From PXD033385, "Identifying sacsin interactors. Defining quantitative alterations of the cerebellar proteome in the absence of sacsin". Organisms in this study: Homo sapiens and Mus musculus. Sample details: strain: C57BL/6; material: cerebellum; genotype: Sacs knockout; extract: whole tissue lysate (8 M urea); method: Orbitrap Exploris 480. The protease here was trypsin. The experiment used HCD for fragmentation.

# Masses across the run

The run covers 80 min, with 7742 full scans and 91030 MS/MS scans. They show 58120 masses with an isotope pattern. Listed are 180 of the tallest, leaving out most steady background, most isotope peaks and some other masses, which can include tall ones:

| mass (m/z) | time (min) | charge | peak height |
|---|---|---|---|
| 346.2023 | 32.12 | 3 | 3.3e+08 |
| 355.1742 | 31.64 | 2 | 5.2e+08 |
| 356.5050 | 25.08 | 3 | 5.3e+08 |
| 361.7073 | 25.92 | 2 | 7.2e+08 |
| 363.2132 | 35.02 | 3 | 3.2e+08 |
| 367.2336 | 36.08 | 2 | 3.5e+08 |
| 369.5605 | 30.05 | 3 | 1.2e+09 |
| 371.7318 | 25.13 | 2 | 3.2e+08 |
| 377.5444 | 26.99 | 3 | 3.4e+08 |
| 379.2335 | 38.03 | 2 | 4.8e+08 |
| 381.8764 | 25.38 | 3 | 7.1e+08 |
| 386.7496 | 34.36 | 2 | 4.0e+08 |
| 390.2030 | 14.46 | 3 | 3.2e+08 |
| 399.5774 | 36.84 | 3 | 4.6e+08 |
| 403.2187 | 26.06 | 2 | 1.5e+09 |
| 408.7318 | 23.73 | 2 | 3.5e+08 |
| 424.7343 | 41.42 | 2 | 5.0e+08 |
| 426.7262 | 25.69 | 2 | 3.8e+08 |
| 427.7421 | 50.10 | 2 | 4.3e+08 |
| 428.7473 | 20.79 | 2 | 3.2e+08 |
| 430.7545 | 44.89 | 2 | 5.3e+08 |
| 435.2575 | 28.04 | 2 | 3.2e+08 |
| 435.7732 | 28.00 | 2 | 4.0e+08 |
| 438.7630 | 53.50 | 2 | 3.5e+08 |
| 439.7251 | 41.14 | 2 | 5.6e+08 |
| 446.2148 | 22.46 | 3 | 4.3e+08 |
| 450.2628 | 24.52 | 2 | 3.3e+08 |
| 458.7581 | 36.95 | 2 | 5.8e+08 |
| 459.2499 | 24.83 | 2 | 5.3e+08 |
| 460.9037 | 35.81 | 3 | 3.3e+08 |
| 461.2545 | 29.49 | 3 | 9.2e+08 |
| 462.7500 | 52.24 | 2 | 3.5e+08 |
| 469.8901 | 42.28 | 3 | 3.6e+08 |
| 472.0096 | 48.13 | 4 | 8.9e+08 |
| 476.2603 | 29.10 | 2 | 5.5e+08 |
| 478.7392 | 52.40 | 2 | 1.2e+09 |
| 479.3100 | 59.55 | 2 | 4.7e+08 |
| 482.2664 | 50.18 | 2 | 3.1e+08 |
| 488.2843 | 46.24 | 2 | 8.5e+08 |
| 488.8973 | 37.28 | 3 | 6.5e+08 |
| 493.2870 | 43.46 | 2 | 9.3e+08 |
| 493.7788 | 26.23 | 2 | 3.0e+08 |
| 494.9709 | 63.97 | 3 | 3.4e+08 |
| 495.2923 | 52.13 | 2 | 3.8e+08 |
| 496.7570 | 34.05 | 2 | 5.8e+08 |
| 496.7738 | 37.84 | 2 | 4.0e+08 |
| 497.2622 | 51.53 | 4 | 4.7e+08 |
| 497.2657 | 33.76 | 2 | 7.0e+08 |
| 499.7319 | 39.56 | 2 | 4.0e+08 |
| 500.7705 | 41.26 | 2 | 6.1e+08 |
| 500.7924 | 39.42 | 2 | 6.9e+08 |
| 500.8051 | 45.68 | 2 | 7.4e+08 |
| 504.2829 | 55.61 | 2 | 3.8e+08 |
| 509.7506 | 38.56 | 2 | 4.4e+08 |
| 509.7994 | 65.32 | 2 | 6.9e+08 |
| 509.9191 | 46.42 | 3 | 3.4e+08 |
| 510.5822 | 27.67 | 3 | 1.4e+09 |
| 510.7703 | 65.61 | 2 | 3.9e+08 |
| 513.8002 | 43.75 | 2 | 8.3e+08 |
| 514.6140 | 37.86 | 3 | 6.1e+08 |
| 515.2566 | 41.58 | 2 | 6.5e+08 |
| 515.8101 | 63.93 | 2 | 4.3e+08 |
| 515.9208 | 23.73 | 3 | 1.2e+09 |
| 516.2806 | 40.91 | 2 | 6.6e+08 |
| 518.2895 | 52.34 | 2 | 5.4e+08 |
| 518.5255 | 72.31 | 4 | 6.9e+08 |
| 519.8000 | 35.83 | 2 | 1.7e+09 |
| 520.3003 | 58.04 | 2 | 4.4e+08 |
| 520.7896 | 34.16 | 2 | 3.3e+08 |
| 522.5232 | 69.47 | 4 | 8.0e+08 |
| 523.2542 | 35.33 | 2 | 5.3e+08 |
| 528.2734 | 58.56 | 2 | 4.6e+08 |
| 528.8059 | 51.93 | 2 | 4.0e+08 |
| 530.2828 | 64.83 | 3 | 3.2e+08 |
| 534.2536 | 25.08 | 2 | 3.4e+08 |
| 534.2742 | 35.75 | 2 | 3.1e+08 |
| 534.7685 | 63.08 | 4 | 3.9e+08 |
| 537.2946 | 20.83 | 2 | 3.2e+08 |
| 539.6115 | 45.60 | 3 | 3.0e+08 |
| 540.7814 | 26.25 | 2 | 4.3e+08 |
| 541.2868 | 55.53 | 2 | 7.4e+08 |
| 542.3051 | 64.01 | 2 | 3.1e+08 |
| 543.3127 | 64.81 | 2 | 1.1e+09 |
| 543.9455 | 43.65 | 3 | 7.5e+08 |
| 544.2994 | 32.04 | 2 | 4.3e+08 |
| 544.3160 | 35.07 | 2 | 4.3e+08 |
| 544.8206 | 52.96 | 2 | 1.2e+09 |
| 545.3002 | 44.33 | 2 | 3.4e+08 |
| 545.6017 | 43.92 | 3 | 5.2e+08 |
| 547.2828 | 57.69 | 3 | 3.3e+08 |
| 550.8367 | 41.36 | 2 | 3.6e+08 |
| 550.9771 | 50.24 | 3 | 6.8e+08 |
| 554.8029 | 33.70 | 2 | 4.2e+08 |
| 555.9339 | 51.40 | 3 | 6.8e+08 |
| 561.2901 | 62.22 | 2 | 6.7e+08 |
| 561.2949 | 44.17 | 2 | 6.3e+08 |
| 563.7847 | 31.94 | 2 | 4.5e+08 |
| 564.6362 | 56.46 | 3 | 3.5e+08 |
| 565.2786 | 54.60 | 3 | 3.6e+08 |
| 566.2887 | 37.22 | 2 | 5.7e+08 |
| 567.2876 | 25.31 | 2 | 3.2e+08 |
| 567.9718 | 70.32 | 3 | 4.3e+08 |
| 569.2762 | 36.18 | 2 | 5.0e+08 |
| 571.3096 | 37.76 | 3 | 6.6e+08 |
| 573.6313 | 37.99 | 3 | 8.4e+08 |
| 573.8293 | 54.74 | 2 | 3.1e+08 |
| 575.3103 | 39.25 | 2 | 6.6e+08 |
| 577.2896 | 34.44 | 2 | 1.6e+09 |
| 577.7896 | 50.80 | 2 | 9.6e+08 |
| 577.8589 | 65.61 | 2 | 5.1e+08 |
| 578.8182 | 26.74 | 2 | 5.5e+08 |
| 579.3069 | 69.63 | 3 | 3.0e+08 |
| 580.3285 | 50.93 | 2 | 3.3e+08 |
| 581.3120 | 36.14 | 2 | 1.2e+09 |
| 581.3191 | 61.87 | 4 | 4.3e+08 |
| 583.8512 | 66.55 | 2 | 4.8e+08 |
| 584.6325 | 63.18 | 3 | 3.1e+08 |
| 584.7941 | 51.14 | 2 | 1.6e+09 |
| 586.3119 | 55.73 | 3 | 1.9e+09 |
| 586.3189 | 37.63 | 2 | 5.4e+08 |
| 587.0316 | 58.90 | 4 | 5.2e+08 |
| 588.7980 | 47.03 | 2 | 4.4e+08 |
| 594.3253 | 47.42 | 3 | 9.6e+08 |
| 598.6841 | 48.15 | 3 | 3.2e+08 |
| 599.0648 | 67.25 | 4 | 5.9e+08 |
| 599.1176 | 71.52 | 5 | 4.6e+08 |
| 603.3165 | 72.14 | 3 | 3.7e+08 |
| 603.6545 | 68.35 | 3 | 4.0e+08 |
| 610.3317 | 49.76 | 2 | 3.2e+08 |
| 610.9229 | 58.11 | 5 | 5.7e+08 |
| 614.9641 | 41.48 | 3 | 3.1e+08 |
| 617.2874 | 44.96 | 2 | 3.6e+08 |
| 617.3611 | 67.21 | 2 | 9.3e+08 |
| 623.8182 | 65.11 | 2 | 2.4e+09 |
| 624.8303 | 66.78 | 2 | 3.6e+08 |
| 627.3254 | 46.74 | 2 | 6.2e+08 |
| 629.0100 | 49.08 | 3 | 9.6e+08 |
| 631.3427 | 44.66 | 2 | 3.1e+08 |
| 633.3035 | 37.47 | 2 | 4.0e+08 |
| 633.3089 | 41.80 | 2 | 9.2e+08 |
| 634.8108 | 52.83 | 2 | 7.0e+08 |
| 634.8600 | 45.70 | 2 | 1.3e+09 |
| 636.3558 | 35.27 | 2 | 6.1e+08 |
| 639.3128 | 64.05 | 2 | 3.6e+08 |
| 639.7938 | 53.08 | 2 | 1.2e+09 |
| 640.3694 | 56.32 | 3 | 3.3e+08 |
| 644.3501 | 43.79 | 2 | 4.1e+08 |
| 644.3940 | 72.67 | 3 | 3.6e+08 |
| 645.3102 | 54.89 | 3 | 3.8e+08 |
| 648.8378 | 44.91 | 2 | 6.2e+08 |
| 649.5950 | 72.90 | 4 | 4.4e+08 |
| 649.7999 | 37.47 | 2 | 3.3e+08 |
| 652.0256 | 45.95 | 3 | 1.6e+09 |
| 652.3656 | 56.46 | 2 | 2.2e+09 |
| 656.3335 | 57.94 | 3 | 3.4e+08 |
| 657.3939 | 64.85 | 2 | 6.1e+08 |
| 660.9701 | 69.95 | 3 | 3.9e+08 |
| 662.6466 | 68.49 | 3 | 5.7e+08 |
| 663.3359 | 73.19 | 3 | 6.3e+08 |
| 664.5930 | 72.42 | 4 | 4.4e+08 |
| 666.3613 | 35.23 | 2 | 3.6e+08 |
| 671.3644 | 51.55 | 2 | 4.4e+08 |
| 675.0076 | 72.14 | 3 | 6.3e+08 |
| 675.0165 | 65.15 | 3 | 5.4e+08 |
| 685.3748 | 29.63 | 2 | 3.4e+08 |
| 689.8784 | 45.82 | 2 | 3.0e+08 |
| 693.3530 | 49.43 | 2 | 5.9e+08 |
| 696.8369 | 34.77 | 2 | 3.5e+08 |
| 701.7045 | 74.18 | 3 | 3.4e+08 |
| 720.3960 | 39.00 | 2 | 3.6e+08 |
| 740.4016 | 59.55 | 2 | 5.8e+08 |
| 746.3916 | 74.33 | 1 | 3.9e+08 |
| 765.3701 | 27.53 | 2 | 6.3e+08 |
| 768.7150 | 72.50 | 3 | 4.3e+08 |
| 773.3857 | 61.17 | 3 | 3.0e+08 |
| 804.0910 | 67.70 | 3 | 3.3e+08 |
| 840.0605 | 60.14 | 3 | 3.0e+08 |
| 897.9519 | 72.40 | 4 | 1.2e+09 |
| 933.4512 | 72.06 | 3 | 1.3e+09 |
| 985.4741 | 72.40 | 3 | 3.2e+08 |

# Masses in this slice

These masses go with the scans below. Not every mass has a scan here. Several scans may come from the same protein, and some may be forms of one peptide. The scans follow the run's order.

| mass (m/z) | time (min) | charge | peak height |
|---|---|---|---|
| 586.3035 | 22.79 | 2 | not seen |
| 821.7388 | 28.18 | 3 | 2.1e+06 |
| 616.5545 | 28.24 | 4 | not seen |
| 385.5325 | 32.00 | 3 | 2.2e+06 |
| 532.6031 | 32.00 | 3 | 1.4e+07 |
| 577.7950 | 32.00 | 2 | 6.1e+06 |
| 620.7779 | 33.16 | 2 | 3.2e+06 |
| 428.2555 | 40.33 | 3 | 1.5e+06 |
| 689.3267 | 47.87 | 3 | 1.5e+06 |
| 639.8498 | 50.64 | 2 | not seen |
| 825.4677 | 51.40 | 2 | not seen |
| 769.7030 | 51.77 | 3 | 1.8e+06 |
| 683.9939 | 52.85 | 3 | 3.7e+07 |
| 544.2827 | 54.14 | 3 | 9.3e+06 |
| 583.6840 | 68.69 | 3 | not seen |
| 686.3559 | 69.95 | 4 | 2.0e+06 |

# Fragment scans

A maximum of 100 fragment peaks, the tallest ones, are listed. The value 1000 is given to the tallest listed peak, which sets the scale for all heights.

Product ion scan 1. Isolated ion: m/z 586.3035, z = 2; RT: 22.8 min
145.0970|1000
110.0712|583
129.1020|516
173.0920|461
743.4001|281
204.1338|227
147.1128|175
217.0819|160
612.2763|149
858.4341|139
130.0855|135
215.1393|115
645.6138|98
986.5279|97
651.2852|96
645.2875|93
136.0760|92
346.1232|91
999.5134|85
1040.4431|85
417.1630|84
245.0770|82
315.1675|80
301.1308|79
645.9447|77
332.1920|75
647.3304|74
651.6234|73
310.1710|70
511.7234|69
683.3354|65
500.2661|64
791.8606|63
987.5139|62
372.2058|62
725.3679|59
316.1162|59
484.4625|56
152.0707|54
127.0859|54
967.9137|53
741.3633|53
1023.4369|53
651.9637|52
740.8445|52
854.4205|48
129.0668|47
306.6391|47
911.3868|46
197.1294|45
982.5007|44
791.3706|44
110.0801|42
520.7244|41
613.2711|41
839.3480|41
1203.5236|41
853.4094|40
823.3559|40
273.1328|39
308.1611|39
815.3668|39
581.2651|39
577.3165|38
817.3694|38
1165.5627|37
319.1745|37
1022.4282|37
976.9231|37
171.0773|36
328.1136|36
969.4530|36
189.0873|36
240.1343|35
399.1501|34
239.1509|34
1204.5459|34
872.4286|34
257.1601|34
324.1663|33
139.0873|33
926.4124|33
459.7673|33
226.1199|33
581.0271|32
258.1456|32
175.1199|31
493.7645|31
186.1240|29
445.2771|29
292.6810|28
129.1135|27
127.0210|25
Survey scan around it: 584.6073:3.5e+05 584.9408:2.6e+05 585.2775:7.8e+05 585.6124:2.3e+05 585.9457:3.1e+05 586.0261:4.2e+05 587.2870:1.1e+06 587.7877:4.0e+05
Peak labels: no ion series assigned
Best candidate: unknown

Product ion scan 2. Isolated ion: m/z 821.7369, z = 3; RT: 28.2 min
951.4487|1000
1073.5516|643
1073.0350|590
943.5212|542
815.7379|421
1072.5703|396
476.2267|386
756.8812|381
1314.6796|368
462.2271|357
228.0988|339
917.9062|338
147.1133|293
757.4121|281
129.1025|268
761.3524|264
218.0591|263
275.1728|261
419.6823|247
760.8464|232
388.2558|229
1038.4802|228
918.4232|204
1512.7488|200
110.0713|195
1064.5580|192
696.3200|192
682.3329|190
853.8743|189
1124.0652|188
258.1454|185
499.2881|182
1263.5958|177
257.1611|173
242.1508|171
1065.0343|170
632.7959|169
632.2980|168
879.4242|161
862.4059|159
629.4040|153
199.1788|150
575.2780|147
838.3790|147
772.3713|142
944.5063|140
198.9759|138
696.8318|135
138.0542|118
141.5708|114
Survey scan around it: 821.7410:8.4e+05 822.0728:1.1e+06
Peak labels: 147.1133 y1 +K; 275.1728 y2 +Q; 388.2558 y3 +L; 629.4040 y5 +LQ; 943.5212 y8 +GEQ; 1072.5703 y9 +E; 1314.6796 y12 +GGQ; 1512.7488 y14 +PT; 756.8812 y14++; 1073.0350 y19++; 218.0591 b2 +GC(+57.02); 838.3790 b7; 419.6823 b7++; 951.4487 b8 +L; 476.2267 b8++; 575.2780 b10++ +PT; 1263.5958 b12 +GG; 632.2980 b12++; 696.3200 b13++ +Q; 760.8464 b14++ +E; 853.8743 b16++ +GE; 917.9062 b17++ +Q; 1038.4802 b19++ +LQ; 129.1025 y1-H2O; 257.1611 y2-H2O; 258.1454 y2-NH3; 499.2881 y4-NH3; 1064.5580 y19-NH3++; 815.7379 precursor-H2O+++; 242.1508 internal-QL; 110.0713 immonium H; 632.7959 b12++ 13C; 761.3524 b14++ 13C
Best candidate: GC(+57.02)TPHRELPTGGQEGEQLQLQK 0.99
From: Synaptosomal-associated protein 47 (Snap47, Q8R570)

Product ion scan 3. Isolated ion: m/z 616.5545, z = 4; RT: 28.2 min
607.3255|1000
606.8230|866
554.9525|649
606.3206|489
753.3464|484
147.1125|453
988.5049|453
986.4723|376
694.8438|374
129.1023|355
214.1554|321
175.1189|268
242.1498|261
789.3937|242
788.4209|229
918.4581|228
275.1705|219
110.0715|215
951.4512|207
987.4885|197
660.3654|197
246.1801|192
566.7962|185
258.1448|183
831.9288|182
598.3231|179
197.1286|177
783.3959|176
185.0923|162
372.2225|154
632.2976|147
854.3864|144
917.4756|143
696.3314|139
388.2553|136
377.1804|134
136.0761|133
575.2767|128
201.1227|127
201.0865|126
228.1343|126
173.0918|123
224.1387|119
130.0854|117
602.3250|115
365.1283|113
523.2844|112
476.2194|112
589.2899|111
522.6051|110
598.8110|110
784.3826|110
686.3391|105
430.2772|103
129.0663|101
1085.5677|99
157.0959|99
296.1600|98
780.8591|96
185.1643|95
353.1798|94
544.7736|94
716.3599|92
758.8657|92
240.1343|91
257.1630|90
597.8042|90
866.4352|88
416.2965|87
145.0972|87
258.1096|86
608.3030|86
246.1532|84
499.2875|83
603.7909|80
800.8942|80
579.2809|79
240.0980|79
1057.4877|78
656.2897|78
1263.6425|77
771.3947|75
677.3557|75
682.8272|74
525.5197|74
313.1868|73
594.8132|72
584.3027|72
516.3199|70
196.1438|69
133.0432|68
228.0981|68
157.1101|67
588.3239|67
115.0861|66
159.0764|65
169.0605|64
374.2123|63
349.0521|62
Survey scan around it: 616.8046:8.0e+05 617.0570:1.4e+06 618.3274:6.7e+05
The same neutral mass as scan 2, in a different charge state and at about the same time. Recurring here: that scan's b8, b8++, b10++, b12++, b13++, y1, y2 and y3.
Peak labels: 147.1125 y1 +K; 275.1705 y2 +Q; 388.2553 y3 +L; 516.3199 y4 +Q; 951.4512 b8; 476.2194 b8++; 575.2767 b10++ +PT; 603.7909 b11++ +G; 632.2976 b12++ +G; 696.3314 b13++ +Q; 129.1023 y1-H2O; 130.0854 y1-NH3; 257.1630 y2-H2O; 258.1448 y2-NH3; 499.2875 y4-NH3; 780.8591 b15-NH3++; 110.0715 immonium H; 133.0432 immonium C(cam)
Best candidate: GC(+57.02)TPHRELPTGGQEGEQLQLQK 0.90
From: Synaptosomal-associated protein 47 (Snap47, Q8R570)

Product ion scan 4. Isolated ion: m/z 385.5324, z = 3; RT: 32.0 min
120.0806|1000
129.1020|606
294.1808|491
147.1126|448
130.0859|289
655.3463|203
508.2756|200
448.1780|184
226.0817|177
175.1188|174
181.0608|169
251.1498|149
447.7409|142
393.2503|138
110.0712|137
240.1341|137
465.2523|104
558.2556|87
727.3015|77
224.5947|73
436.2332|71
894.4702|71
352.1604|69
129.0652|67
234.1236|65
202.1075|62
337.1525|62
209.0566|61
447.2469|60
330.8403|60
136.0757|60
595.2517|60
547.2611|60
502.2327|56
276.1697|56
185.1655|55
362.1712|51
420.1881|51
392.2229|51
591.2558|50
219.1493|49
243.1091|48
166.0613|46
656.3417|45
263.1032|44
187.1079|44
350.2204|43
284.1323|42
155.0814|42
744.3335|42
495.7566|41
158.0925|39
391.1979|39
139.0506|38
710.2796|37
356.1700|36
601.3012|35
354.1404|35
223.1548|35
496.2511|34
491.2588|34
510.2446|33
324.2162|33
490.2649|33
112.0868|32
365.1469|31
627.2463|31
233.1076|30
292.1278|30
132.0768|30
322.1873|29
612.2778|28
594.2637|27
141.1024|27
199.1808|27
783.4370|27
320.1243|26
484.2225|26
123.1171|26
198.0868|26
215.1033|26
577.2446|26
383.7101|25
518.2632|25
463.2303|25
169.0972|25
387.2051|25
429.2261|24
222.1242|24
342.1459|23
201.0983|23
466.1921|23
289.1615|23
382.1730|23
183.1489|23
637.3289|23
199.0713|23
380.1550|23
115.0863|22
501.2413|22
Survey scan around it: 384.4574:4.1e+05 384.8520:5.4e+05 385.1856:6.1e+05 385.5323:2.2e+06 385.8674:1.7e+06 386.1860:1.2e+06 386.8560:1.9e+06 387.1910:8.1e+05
Peak labels: 147.1126 y1 +K; 294.1808 y2 +F; 393.2503 y3 +V; 508.2756 y4 +D; 655.3463 y5 +F; 783.4370 y6 +K; 392.2229 y6++; 129.1020 y1-H2O; 130.0859 y1-NH3; 276.1697 y2-H2O; 490.2649 y4-H2O; 637.3289 y5-H2O; 383.7101 y6-NH3++; 894.4702 y7-NH3; 447.2469 y7-H2O++; 447.7409 y7-NH3++; 226.0817 b2-H2O; 354.1404 b3-H2O; 744.3335 b6-H2O; 187.1079 internal-DV-CO; 215.1033 internal-DV; 243.1091 internal-NQ; 263.1032 internal-FD; 362.1712 internal-FDV; 391.1979 internal-KFD; 120.0806 immonium F
Best candidate: ENQKFDVFK 0.99
From: Cystatin-B (Cstb, Q62426)

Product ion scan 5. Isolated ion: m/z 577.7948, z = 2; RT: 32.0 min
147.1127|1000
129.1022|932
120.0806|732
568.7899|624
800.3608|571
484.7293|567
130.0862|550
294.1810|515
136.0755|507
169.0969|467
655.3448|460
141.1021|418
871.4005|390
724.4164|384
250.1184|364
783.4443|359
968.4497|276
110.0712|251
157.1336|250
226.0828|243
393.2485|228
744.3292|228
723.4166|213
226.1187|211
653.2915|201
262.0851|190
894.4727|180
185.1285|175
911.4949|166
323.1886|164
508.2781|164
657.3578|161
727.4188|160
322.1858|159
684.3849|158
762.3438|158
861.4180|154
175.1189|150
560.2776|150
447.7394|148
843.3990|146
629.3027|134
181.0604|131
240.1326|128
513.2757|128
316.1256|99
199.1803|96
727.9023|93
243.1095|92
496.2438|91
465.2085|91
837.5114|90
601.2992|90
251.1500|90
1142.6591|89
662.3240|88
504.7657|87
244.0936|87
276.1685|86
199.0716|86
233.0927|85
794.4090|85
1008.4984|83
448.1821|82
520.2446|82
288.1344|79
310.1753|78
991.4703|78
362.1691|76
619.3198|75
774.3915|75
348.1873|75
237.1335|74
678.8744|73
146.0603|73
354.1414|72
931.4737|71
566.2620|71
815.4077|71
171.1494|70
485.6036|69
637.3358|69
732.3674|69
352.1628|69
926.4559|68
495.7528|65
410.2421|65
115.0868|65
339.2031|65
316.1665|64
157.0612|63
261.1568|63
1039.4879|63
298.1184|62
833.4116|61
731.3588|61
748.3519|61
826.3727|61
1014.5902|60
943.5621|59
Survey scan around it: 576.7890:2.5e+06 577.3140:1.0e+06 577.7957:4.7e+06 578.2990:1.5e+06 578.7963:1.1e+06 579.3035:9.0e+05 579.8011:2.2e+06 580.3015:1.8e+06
Same neutral mass as scan 4, at another charge and at about the same time. Shared peaks include scan 4's y1, y2, y3, y4, y5 and y6.
Peak labels: 147.1127 y1 +K; 294.1810 y2 +F; 393.2485 y3 +V; 508.2781 y4 +D; 655.3448 y5 +F; 783.4443 y6 +K; 911.4949 y7 +Q; 513.2757 y8++ +N; 244.0936 b2 +EN; 762.3438 b6; 861.4180 b7 +V; 1008.4984 b8 +F; 129.1022 y1-H2O; 130.0862 y1-NH3; 637.3358 y5-H2O; 894.4727 y7-NH3; 447.7394 y7-NH3++; 504.7657 y8-NH3++; 226.0828 b2-H2O; 354.1414 b3-H2O; 629.3027 b5-H2O; 744.3292 b6-H2O; 843.3990 b7-H2O; 991.4703 b8-NH3; 833.4116 a7; 568.7899 precursor-H2O++; 362.1691 internal-FDV; 120.0806 immonium F
Best candidate: ENQKFDVFK 0.99
From: Cystatin-B (Cstb, Q62426)
Likely interfering peptide: IAPAFSSMSNK/2 at m/z 576.79, with 185.1285 b2; 261.1568 y2; 348.1873 y3; 566.2620 y5; 653.2915 y6; 800.3608 y7; 871.4005 y8; 968.4497 y9; 1039.4879 y10

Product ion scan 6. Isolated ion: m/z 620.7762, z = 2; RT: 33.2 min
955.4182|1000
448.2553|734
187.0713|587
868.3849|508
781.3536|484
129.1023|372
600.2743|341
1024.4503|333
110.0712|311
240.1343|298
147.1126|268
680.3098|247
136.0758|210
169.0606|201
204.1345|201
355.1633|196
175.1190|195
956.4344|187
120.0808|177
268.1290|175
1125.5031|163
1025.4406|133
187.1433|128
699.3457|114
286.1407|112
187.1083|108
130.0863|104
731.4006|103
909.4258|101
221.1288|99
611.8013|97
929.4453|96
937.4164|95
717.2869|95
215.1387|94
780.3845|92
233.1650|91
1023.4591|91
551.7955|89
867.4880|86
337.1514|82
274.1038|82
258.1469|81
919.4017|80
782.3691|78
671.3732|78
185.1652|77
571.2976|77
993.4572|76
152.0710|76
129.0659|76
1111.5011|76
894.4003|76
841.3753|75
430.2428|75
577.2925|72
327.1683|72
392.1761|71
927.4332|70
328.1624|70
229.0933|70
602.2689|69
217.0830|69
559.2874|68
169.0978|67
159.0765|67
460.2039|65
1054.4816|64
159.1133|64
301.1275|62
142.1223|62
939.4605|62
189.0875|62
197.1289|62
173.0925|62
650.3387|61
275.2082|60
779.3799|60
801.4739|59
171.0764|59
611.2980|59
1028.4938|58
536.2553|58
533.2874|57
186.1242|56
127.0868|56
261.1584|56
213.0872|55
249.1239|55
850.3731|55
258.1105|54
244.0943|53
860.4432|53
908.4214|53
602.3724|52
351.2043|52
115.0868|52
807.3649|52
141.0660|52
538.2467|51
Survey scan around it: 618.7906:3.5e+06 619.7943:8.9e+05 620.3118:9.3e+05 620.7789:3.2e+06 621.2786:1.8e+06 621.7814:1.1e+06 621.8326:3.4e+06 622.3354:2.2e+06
Peak labels: 147.1126 y1 +K; 204.1345 y2 +G; 351.2043 y3 +F; 448.2553 y4 +P; 577.2925 y5 +E; 680.3098 y6 +C; 781.3536 y7 +T; 868.3849 y8 +S; 955.4182 y9 +S; 1054.4816 y10 +V; 1111.5011 y11 +G; 187.0713 b2 +EG; 286.1407 b3 +V; 460.2039 b5 +SS; 129.1023 y1-H2O; 130.0863 y1-NH3; 186.1242 y2-H2O; 187.1083 y2-NH3; 430.2428 y4-H2O; 559.2874 y5-H2O; 850.3731 y8-H2O; 937.4164 y9-H2O; 169.0606 b2-H2O; 268.1290 b3-H2O; 355.1633 b4-H2O; 159.0765 a2; 258.1469 a3; 171.0764 internal-ST-H2O; 189.0875 internal-ST; 120.0808 immonium F
Best candidate: EGVSSTCEPFGK 0.99
From: Synaptosomal-associated protein 47 (Snap47, Q8R570)

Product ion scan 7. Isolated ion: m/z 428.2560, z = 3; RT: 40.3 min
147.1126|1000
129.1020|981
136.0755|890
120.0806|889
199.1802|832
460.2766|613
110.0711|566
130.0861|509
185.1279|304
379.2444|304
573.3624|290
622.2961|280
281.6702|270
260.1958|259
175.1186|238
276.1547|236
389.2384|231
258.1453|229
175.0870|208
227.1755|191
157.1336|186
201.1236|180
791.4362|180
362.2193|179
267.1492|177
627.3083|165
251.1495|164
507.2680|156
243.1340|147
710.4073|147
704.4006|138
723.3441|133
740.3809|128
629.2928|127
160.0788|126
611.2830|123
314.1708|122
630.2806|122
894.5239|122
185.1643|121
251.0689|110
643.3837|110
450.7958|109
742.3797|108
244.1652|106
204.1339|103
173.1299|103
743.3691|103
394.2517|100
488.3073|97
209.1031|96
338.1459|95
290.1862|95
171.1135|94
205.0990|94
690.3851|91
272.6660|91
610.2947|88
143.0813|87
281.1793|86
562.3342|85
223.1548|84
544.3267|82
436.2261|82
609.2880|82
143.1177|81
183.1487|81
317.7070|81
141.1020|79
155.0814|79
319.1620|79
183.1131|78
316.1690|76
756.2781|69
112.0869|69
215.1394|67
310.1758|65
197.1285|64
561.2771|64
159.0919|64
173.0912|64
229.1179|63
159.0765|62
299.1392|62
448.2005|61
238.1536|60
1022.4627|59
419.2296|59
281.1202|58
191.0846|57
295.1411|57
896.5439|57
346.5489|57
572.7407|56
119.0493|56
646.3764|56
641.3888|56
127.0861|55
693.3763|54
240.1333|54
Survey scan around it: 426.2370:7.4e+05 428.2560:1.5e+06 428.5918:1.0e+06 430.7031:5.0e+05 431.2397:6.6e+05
Peak labels: 147.1126 y1 +K; 276.1547 y2 +E; 389.2384 y3 +L; 460.2766 y4 +A; 573.3624 y5 +L; 704.4006 y6 +M; 791.4362 y7 +S; 379.2444 b3 +KLH; 290.1862 b5++ +IS; 710.4073 b6 +M; 894.5239 b8 +LA; 129.1020 y1-H2O; 130.0861 y1-NH3; 258.1453 y2-H2O; 362.2193 b3-NH3; 238.1536 b4-NH3++; 562.3342 b5-NH3; 281.1793 b5-H2O++; 281.6702 b5-NH3++; 693.3763 b6-NH3; 314.1708 internal-ALE; 316.1690 internal-MLA; 110.0711 immonium H
Best candidate: KLHISMLALEK 0.99
From: WD repeat-containing protein 47 (Wdr47, Q8CGF6)

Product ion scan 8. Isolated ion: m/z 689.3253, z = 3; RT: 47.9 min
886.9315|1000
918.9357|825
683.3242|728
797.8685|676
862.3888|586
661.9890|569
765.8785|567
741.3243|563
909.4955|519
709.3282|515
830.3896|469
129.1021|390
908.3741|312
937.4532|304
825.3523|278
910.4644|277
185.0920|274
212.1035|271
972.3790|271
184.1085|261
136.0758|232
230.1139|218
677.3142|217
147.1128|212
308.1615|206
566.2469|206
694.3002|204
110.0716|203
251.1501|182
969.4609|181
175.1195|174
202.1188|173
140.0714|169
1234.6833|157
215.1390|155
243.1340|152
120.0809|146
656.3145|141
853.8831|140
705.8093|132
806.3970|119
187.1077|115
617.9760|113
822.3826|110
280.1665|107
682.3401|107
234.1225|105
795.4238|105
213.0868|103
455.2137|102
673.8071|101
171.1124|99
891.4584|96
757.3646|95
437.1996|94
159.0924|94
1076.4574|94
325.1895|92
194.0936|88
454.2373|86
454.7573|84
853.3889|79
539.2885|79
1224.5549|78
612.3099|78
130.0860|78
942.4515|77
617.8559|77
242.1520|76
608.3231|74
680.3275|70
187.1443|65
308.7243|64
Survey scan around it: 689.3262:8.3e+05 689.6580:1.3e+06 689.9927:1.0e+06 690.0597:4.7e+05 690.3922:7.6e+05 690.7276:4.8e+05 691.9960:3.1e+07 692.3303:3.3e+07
Peak labels: 175.1195 y1 +R; 437.1996 y3 +MM; 566.2469 y4 +E; 694.3002 y5 +Q; 825.3523 y6 +M; 972.3790 y7 +M(+15.99); 705.8093 y11++; 741.3243 y12++ +A; 797.8685 y13++ +L; 862.3888 y14++ +E; 918.9357 y15++ +L; 969.4609 y16++ +T; 230.1139 b2 +QT; 908.3741 y7-CH4SO; 673.8071 y11-CH4SO++; 709.3282 y12-CH4SO++; 830.3896 y14-CH4SO++; 853.3889 y14-H2O++; 853.8831 y14-NH3++; 886.9315 y15-CH4SO++; 937.4532 y16-CH4SO++; 212.1035 b2-H2O; 213.0868 b2-NH3; 325.1895 b3-H2O; 454.2373 b4-H2O; 455.2137 b4-NH3; 795.4238 b7-NH3; 909.4955 b8-NH3; 454.7573 b8-H2O++; 539.2885 b10-NH3++; 612.3099 b11-H2O++; 806.3970 b14-H2O++; 202.1188 a2; 683.3242 precursor-H2O+++; 187.1443 internal-TL-CO; 215.1390 internal-TL; 243.1340 internal-LE
Best candidate: QTLELARNPAM(+15.99)MQEMMR 0.65 / QTLEIARNPAM(+15.99)MQEMMR 0.30
Leucine and isoleucine cannot be told apart here.
From: Ubiquilin-1 (Ubqln1, Q8R317) (or a close relative)

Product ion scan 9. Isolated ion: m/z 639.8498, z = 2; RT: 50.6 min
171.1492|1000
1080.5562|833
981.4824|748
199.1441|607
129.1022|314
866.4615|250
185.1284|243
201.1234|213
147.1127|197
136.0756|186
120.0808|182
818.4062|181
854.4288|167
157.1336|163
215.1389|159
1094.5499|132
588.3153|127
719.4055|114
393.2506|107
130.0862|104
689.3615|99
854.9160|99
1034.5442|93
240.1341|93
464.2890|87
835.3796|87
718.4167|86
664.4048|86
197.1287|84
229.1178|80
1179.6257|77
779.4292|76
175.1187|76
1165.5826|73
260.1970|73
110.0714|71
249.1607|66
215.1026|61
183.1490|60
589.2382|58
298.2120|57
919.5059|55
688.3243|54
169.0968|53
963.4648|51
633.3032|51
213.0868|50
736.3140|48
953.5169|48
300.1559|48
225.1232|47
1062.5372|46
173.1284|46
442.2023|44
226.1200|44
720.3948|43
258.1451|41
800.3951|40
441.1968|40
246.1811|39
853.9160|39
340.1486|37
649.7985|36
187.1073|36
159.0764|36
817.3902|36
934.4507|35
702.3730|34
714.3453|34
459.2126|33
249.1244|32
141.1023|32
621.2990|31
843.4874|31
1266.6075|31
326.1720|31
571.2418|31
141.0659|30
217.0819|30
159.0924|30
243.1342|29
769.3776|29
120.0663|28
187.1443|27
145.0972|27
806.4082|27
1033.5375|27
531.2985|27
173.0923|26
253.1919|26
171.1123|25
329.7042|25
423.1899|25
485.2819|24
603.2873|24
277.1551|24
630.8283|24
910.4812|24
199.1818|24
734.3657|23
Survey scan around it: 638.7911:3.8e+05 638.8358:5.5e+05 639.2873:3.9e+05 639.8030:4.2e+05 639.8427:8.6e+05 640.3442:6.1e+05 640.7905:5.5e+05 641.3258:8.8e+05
Peak labels: 147.1127 y1 +K; 246.1811 y2 +V; 393.2506 y3 +F; 464.2890 y4 +A; 664.4048 y6 +SL; 779.4292 y7 +D; 866.4615 y8 +S; 981.4824 y9 +D; 1080.5562 y10 +V; 1179.6257 y11 +V; 199.1441 b2 +VV; 298.2120 b3 +V; 129.1022 y1-H2O; 130.0862 y1-NH3; 1062.5372 y10-H2O; 171.1492 a2; 157.1336 internal-LA-CO; 173.1284 internal-SL-CO; 185.1284 internal-LA; 187.1073 internal-VD-CO; 201.1234 internal-SL; 215.1026 internal-VD; 120.0808 immonium F
Best candidate: VVVDSDSLAFVK 0.99
From: Iron-sulfur cluster assembly 2 homolog, mitochondrial (Isca2, Q9DCB8)

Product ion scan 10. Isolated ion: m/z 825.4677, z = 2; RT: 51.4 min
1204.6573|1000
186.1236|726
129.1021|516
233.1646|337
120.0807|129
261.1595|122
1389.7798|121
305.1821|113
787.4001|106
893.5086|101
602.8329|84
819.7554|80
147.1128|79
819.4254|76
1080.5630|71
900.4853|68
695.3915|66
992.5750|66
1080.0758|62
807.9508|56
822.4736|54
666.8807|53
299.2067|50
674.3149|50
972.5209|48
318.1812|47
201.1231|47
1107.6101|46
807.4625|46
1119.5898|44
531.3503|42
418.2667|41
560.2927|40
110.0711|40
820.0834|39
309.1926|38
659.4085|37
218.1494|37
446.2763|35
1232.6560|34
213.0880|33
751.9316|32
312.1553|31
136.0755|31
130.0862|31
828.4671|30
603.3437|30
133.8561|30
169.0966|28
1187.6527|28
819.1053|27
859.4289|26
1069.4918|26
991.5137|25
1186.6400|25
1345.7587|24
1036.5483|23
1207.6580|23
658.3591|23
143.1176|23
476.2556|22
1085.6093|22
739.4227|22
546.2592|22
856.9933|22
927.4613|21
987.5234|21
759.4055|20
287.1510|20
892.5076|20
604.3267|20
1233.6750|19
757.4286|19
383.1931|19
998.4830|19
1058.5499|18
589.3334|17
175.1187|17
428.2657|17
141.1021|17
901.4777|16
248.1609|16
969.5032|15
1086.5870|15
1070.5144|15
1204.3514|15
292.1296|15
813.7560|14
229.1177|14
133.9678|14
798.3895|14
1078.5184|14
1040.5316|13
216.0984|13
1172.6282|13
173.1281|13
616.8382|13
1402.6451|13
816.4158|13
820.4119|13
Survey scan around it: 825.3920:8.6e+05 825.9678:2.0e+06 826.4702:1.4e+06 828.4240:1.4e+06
Peak labels: 147.1128 y1 +K; 218.1494 y2 +A; 305.1821 y3 +S; 418.2667 y4 +I; 531.3503 y5 +L; 659.4085 y6 +Q; 822.4736 y7 +Y; 893.5086 y8 +A; 992.5750 y9 +V; 1107.6101 y10 +D; 1204.6573 y11 +P; 602.8329 y11++; 666.8807 y12++ +K; 1389.7798 y13 +G; 695.3915 y13++; 751.9316 y14++ +I; 261.1595 b2 +FI; 318.1812 b3 +G; 446.2763 b4 +K; 658.3591 b6 +PD; 757.4286 b7 +V; 828.4671 b8 +A; 1119.5898 b10 +YQ; 560.2927 b10++; 616.8382 b11++ +L; 1345.7587 b12 +I; 129.1021 y1-H2O; 130.0862 y1-NH3; 201.1231 y2-NH3; 1186.6400 y11-H2O; 428.2657 b4-H2O; 233.1646 a2; 186.1236 internal-GK; 213.0880 internal-PD; 292.1296 internal-YQ; 299.2067 internal-IGK; 312.1553 internal-PDV; 383.1931 internal-PDVA; 546.2592 internal-PDVAY; 674.3149 internal-PDVAYQ; 120.0807 immonium F; 136.0755 immonium Y; 1187.6527 y11-H2O 13C
Best candidate: FIGKPDVAYQLISAK 0.99
From: Synaptosomal-associated protein 47 (Snap47, Q8R570)

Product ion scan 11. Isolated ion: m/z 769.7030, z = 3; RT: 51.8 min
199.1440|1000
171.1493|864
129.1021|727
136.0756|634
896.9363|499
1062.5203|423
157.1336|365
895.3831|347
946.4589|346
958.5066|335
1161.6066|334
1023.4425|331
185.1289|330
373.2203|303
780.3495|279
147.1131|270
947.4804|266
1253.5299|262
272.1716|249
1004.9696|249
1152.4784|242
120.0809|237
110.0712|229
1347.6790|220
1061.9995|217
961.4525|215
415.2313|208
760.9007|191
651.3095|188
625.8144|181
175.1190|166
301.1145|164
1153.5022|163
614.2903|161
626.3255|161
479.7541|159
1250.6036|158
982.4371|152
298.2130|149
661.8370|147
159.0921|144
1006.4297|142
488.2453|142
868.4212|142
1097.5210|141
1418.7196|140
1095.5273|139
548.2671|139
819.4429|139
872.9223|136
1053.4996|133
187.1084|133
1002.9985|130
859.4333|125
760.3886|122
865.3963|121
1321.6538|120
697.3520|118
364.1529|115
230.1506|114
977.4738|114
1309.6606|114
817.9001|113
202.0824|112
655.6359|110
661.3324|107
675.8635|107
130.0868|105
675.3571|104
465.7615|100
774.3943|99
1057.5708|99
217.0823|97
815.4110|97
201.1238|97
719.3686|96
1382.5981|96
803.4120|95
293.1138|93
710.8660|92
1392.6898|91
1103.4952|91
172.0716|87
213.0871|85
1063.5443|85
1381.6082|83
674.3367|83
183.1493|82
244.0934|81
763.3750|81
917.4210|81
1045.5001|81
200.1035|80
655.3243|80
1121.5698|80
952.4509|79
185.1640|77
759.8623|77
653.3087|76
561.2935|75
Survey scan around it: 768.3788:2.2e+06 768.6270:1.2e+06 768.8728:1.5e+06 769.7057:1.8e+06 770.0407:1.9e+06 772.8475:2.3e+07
Peak labels: 147.1131 y1 +K; 415.2313 y4 +PGN; 819.4429 y7 +FTR; 1062.5203 y9 +DQ; 1161.6066 y10 +V; 1347.6790 y11 +W; 674.3367 y11++; 1418.7196 y12 +A; 774.3943 y13++ +E; 817.9001 y14++ +S; 868.4212 y15++ +T; 896.9363 y16++ +G; 961.4525 y17++ +E; 1004.9696 y18++ +S; 1061.9995 y19++ +N; 1097.5210 y20++ +A; 185.1289 b2 +LA; 129.1021 y1-H2O; 130.0868 y1-NH3; 1045.5001 y9-NH3; 859.4333 y15-H2O++; 952.4509 y17-H2O++; 1053.4996 y19-NH3++; 157.1336 a2; 120.0809 immonium F; 159.0921 immonium W
Best candidate: LANSEGTSEAWVDQFTRPGNK 0.99
From: Isoform 2 of Peroxisomal targeting signal 1 receptor (Pex5, O09012-2)

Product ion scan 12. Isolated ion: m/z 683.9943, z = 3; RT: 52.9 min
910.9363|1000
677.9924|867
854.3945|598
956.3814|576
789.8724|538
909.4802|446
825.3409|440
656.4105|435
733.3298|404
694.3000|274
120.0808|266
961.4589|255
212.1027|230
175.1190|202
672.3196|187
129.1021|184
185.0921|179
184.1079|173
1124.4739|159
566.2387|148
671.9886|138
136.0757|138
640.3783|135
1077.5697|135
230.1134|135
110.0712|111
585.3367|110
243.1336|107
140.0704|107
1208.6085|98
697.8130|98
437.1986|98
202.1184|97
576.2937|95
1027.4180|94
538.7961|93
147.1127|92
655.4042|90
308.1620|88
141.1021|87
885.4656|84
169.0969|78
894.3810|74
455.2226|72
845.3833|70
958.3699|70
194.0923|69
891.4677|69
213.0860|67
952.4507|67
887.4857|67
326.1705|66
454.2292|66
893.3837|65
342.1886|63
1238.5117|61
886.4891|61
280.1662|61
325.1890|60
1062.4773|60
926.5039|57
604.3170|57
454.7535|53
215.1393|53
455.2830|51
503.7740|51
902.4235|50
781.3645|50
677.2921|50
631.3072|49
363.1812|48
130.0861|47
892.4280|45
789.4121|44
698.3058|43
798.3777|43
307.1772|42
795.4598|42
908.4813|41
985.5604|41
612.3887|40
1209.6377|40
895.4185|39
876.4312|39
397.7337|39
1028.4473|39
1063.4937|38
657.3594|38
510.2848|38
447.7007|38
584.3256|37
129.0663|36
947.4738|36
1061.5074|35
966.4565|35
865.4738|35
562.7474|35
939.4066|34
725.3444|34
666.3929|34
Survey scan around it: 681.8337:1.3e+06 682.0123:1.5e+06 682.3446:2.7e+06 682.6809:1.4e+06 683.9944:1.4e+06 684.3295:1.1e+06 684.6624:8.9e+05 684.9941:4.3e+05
Peak labels: 175.1190 y1 +R; 437.1986 y3 +MM; 566.2387 y4 +E; 694.3000 y5 +Q; 825.3409 y6 +M; 956.3814 y7 +M; 1027.4180 y8 +A; 1124.4739 y9 +P; 1238.5117 y10 +N; 697.8130 y11++ +R; 733.3298 y12++ +A; 789.8724 y13++ +L; 854.3945 y14++ +E; 910.9363 y15++ +L; 961.4589 y16++ +T; 230.1134 b2 +QT; 926.5039 b8; 781.3645 y13-NH3++; 845.3833 y14-H2O++; 902.4235 y15-NH3++; 952.4507 y16-H2O++; 212.1027 b2-H2O; 213.0860 b2-NH3; 325.1890 b3-H2O; 326.1705 b3-NH3; 454.2292 b4-H2O; 397.7337 b7-H2O++; 909.4802 b8-NH3; 454.7535 b8-H2O++; 503.7740 b9-NH3++; 1077.5697 b10-NH3; 538.7961 b10-H2O++; 1208.6085 b11-NH3; 604.3170 b11-H2O++; 202.1184 a2; 677.9924 precursor-H2O+++; 141.1021 internal-PA-CO; 169.0969 internal-PA; 215.1393 internal-TL; 243.1336 internal-LE; 342.1886 internal-ARN
Best candidate: QTLELARNPAMMQEMMR 0.70 / QTLEIARNPAMMQEMMR 0.30
Leucine and isoleucine cannot be told apart here.
From: Ubiquilin-1 (Ubqln1, Q8R317) (or a close relative)

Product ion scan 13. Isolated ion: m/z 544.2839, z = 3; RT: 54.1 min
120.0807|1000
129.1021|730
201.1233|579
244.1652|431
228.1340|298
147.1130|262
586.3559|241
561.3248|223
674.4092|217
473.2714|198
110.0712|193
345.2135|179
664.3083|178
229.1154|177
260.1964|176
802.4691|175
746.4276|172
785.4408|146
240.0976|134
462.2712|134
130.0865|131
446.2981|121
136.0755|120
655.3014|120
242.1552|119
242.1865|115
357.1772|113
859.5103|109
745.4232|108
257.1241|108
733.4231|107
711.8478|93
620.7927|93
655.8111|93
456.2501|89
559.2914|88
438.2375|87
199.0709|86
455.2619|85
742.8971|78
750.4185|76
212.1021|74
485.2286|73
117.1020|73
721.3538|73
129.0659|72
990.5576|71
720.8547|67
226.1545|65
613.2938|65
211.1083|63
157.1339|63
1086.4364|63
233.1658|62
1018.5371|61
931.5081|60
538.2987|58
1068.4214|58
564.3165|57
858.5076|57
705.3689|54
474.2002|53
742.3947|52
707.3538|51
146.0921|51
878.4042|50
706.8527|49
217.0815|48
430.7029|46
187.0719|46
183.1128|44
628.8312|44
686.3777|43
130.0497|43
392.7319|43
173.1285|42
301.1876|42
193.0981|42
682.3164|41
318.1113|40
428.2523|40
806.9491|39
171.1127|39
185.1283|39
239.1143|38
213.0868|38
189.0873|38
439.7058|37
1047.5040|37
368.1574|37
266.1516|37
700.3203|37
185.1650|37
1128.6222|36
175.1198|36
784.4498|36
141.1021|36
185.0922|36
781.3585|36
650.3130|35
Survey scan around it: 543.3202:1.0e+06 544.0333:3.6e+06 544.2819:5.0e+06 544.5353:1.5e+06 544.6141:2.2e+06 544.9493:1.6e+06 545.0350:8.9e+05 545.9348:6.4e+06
Peak labels: 147.1130 y1 +K; 260.1964 y2 +L; 446.2981 y4 +SV; 561.3248 y5 +D; 674.4092 y6 +L; 802.4691 y7 +Q; 931.5081 y8 +E; 1018.5371 y9 +S; 229.1154 b2 +DL; 357.1772 b3 +Q; 613.2938 b5 +QQ; 700.3203 b6 +S; 129.1021 y1-H2O; 130.0865 y1-NH3; 242.1865 y2-H2O; 784.4498 y7-H2O; 785.4408 y7-NH3; 392.7319 y7-H2O++; 628.8312 y11-H2O++; 211.1083 b2-H2O; 682.3164 b6-H2O; 201.1233 a2
Best candidate: DLQQQSEQLDSVLK 0.90
From: Synaptosomal-associated protein 47 (Snap47, Q8R570)

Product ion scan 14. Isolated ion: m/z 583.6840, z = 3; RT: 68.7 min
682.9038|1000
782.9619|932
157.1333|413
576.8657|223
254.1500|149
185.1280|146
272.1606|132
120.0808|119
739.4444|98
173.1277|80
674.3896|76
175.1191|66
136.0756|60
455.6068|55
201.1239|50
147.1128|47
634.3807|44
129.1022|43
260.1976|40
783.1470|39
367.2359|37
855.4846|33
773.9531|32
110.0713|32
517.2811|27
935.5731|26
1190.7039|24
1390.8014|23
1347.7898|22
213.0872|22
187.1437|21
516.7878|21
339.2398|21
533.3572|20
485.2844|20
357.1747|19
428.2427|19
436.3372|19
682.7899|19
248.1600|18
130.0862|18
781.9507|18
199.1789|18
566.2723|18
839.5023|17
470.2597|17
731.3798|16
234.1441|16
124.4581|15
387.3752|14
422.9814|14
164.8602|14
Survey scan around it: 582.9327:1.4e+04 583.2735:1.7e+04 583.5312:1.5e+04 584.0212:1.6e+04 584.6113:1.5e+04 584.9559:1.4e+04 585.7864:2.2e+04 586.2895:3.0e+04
Peak labels: 175.1191 y1 +R; 576.8657 y11++; 634.3807 y12++ +D; 682.9038 y13++ +P; 739.4444 y14++ +I; 782.9619 y15++ +S; 839.5023 y16++ +I; 185.1280 b2 +AI; 272.1606 b3 +S; 1390.8014 b14; 935.5731 y9-NH3; 1347.7898 y13-NH3; 674.3896 y13-NH3++; 773.9531 y15-H2O++; 254.1500 b3-H2O; 367.2359 b4-H2O; 157.1333 a2; 173.1277 internal-IS-CO; 201.1239 internal-IS; 213.0872 internal-PD
Best candidate: AISIPDSLGRLPLGIAR 0.99
From: Calmodulin-binding transcription activator 1 (Camta1, A2A891)

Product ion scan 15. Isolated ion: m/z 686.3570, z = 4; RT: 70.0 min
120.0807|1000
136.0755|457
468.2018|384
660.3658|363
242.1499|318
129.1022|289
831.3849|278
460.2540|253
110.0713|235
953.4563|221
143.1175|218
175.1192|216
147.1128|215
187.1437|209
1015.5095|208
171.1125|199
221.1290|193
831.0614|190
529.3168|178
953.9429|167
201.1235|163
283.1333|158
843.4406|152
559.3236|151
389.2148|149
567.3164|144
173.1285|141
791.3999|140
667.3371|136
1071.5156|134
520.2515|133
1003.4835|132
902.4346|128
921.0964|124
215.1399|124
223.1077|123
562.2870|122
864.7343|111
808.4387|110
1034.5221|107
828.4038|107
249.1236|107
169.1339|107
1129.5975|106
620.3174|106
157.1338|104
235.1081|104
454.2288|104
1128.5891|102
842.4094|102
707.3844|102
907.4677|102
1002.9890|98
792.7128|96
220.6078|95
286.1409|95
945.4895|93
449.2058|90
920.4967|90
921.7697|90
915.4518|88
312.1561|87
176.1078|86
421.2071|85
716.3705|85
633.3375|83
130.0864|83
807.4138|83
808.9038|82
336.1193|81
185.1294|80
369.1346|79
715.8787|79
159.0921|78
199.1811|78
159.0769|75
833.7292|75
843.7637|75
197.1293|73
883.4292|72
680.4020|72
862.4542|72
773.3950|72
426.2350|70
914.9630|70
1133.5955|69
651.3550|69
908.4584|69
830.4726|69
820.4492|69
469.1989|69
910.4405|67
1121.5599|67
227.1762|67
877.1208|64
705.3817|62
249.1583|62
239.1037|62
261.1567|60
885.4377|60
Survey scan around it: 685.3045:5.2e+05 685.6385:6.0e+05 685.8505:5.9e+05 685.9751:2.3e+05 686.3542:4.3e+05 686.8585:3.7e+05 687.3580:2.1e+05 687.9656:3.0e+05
Peak labels: 175.1192 y1 +R; 389.2148 y3 +VD; 460.2540 y4 +A; 559.3236 y5 +V; 660.3658 y6 +T; 830.4726 y8 +GI; 945.4895 y9 +D; 171.1125 b2 +GL; 242.1499 b3 +A; 842.4094 b16++; 143.1175 a2
Best candidate: GLALDTEAELERQDAALDGITVAVDR isolated at M+1 0.90
From: Synaptosomal-associated protein 47 (Snap47, Q8R570)

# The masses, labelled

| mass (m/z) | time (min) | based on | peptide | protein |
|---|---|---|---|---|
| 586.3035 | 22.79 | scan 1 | unlabelled | - |
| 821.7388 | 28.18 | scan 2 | GC(+57.02)TPHRELPTGGQEGEQLQLQK | Snap47 |
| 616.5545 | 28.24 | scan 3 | GC(+57.02)TPHRELPTGGQEGEQLQLQK | Snap47 |
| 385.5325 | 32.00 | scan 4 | ENQKFDVFK | Cstb |
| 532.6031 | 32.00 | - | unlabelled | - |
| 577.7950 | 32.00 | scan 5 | ENQKFDVFK | Cstb |
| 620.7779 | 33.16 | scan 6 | EGVSSTCEPFGK | Snap47 |
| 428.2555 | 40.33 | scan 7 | KLHISMLALEK | Wdr47 |
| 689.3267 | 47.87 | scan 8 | QTLELARNPAM(+15.99)MQEMMR (I or L uncertain) | Ubqln1 (or a close relative) |
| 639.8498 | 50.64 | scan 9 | VVVDSDSLAFVK | Isca2 |
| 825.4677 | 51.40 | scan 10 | FIGKPDVAYQLISAK | Snap47 |
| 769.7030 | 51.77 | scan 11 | LANSEGTSEAWVDQFTRPGNK | Pex5 |
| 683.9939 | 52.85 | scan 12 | QTLELARNPAMMQEMMR (I or L uncertain) | Ubqln1 (or a close relative) |
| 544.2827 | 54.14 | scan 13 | DLQQQSEQLDSVLK | Snap47 |
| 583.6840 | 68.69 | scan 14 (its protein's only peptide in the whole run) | AISIPDSLGRLPLGIAR | Camta1 (rests on one peptide) |
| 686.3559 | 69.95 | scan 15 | GLALDTEAELERQDAALDGITVAVDR isolated at M+1 | Snap47 |

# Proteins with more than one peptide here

- Scans 2, 3, 6, 10, 13 and 15: 5 peptides of Synaptosomal-associated protein 47 (Snap47, Q8R570). These scans cover residues 139-152, 194-205, 271-285, 329-350 and 372-397 of its 413 residues.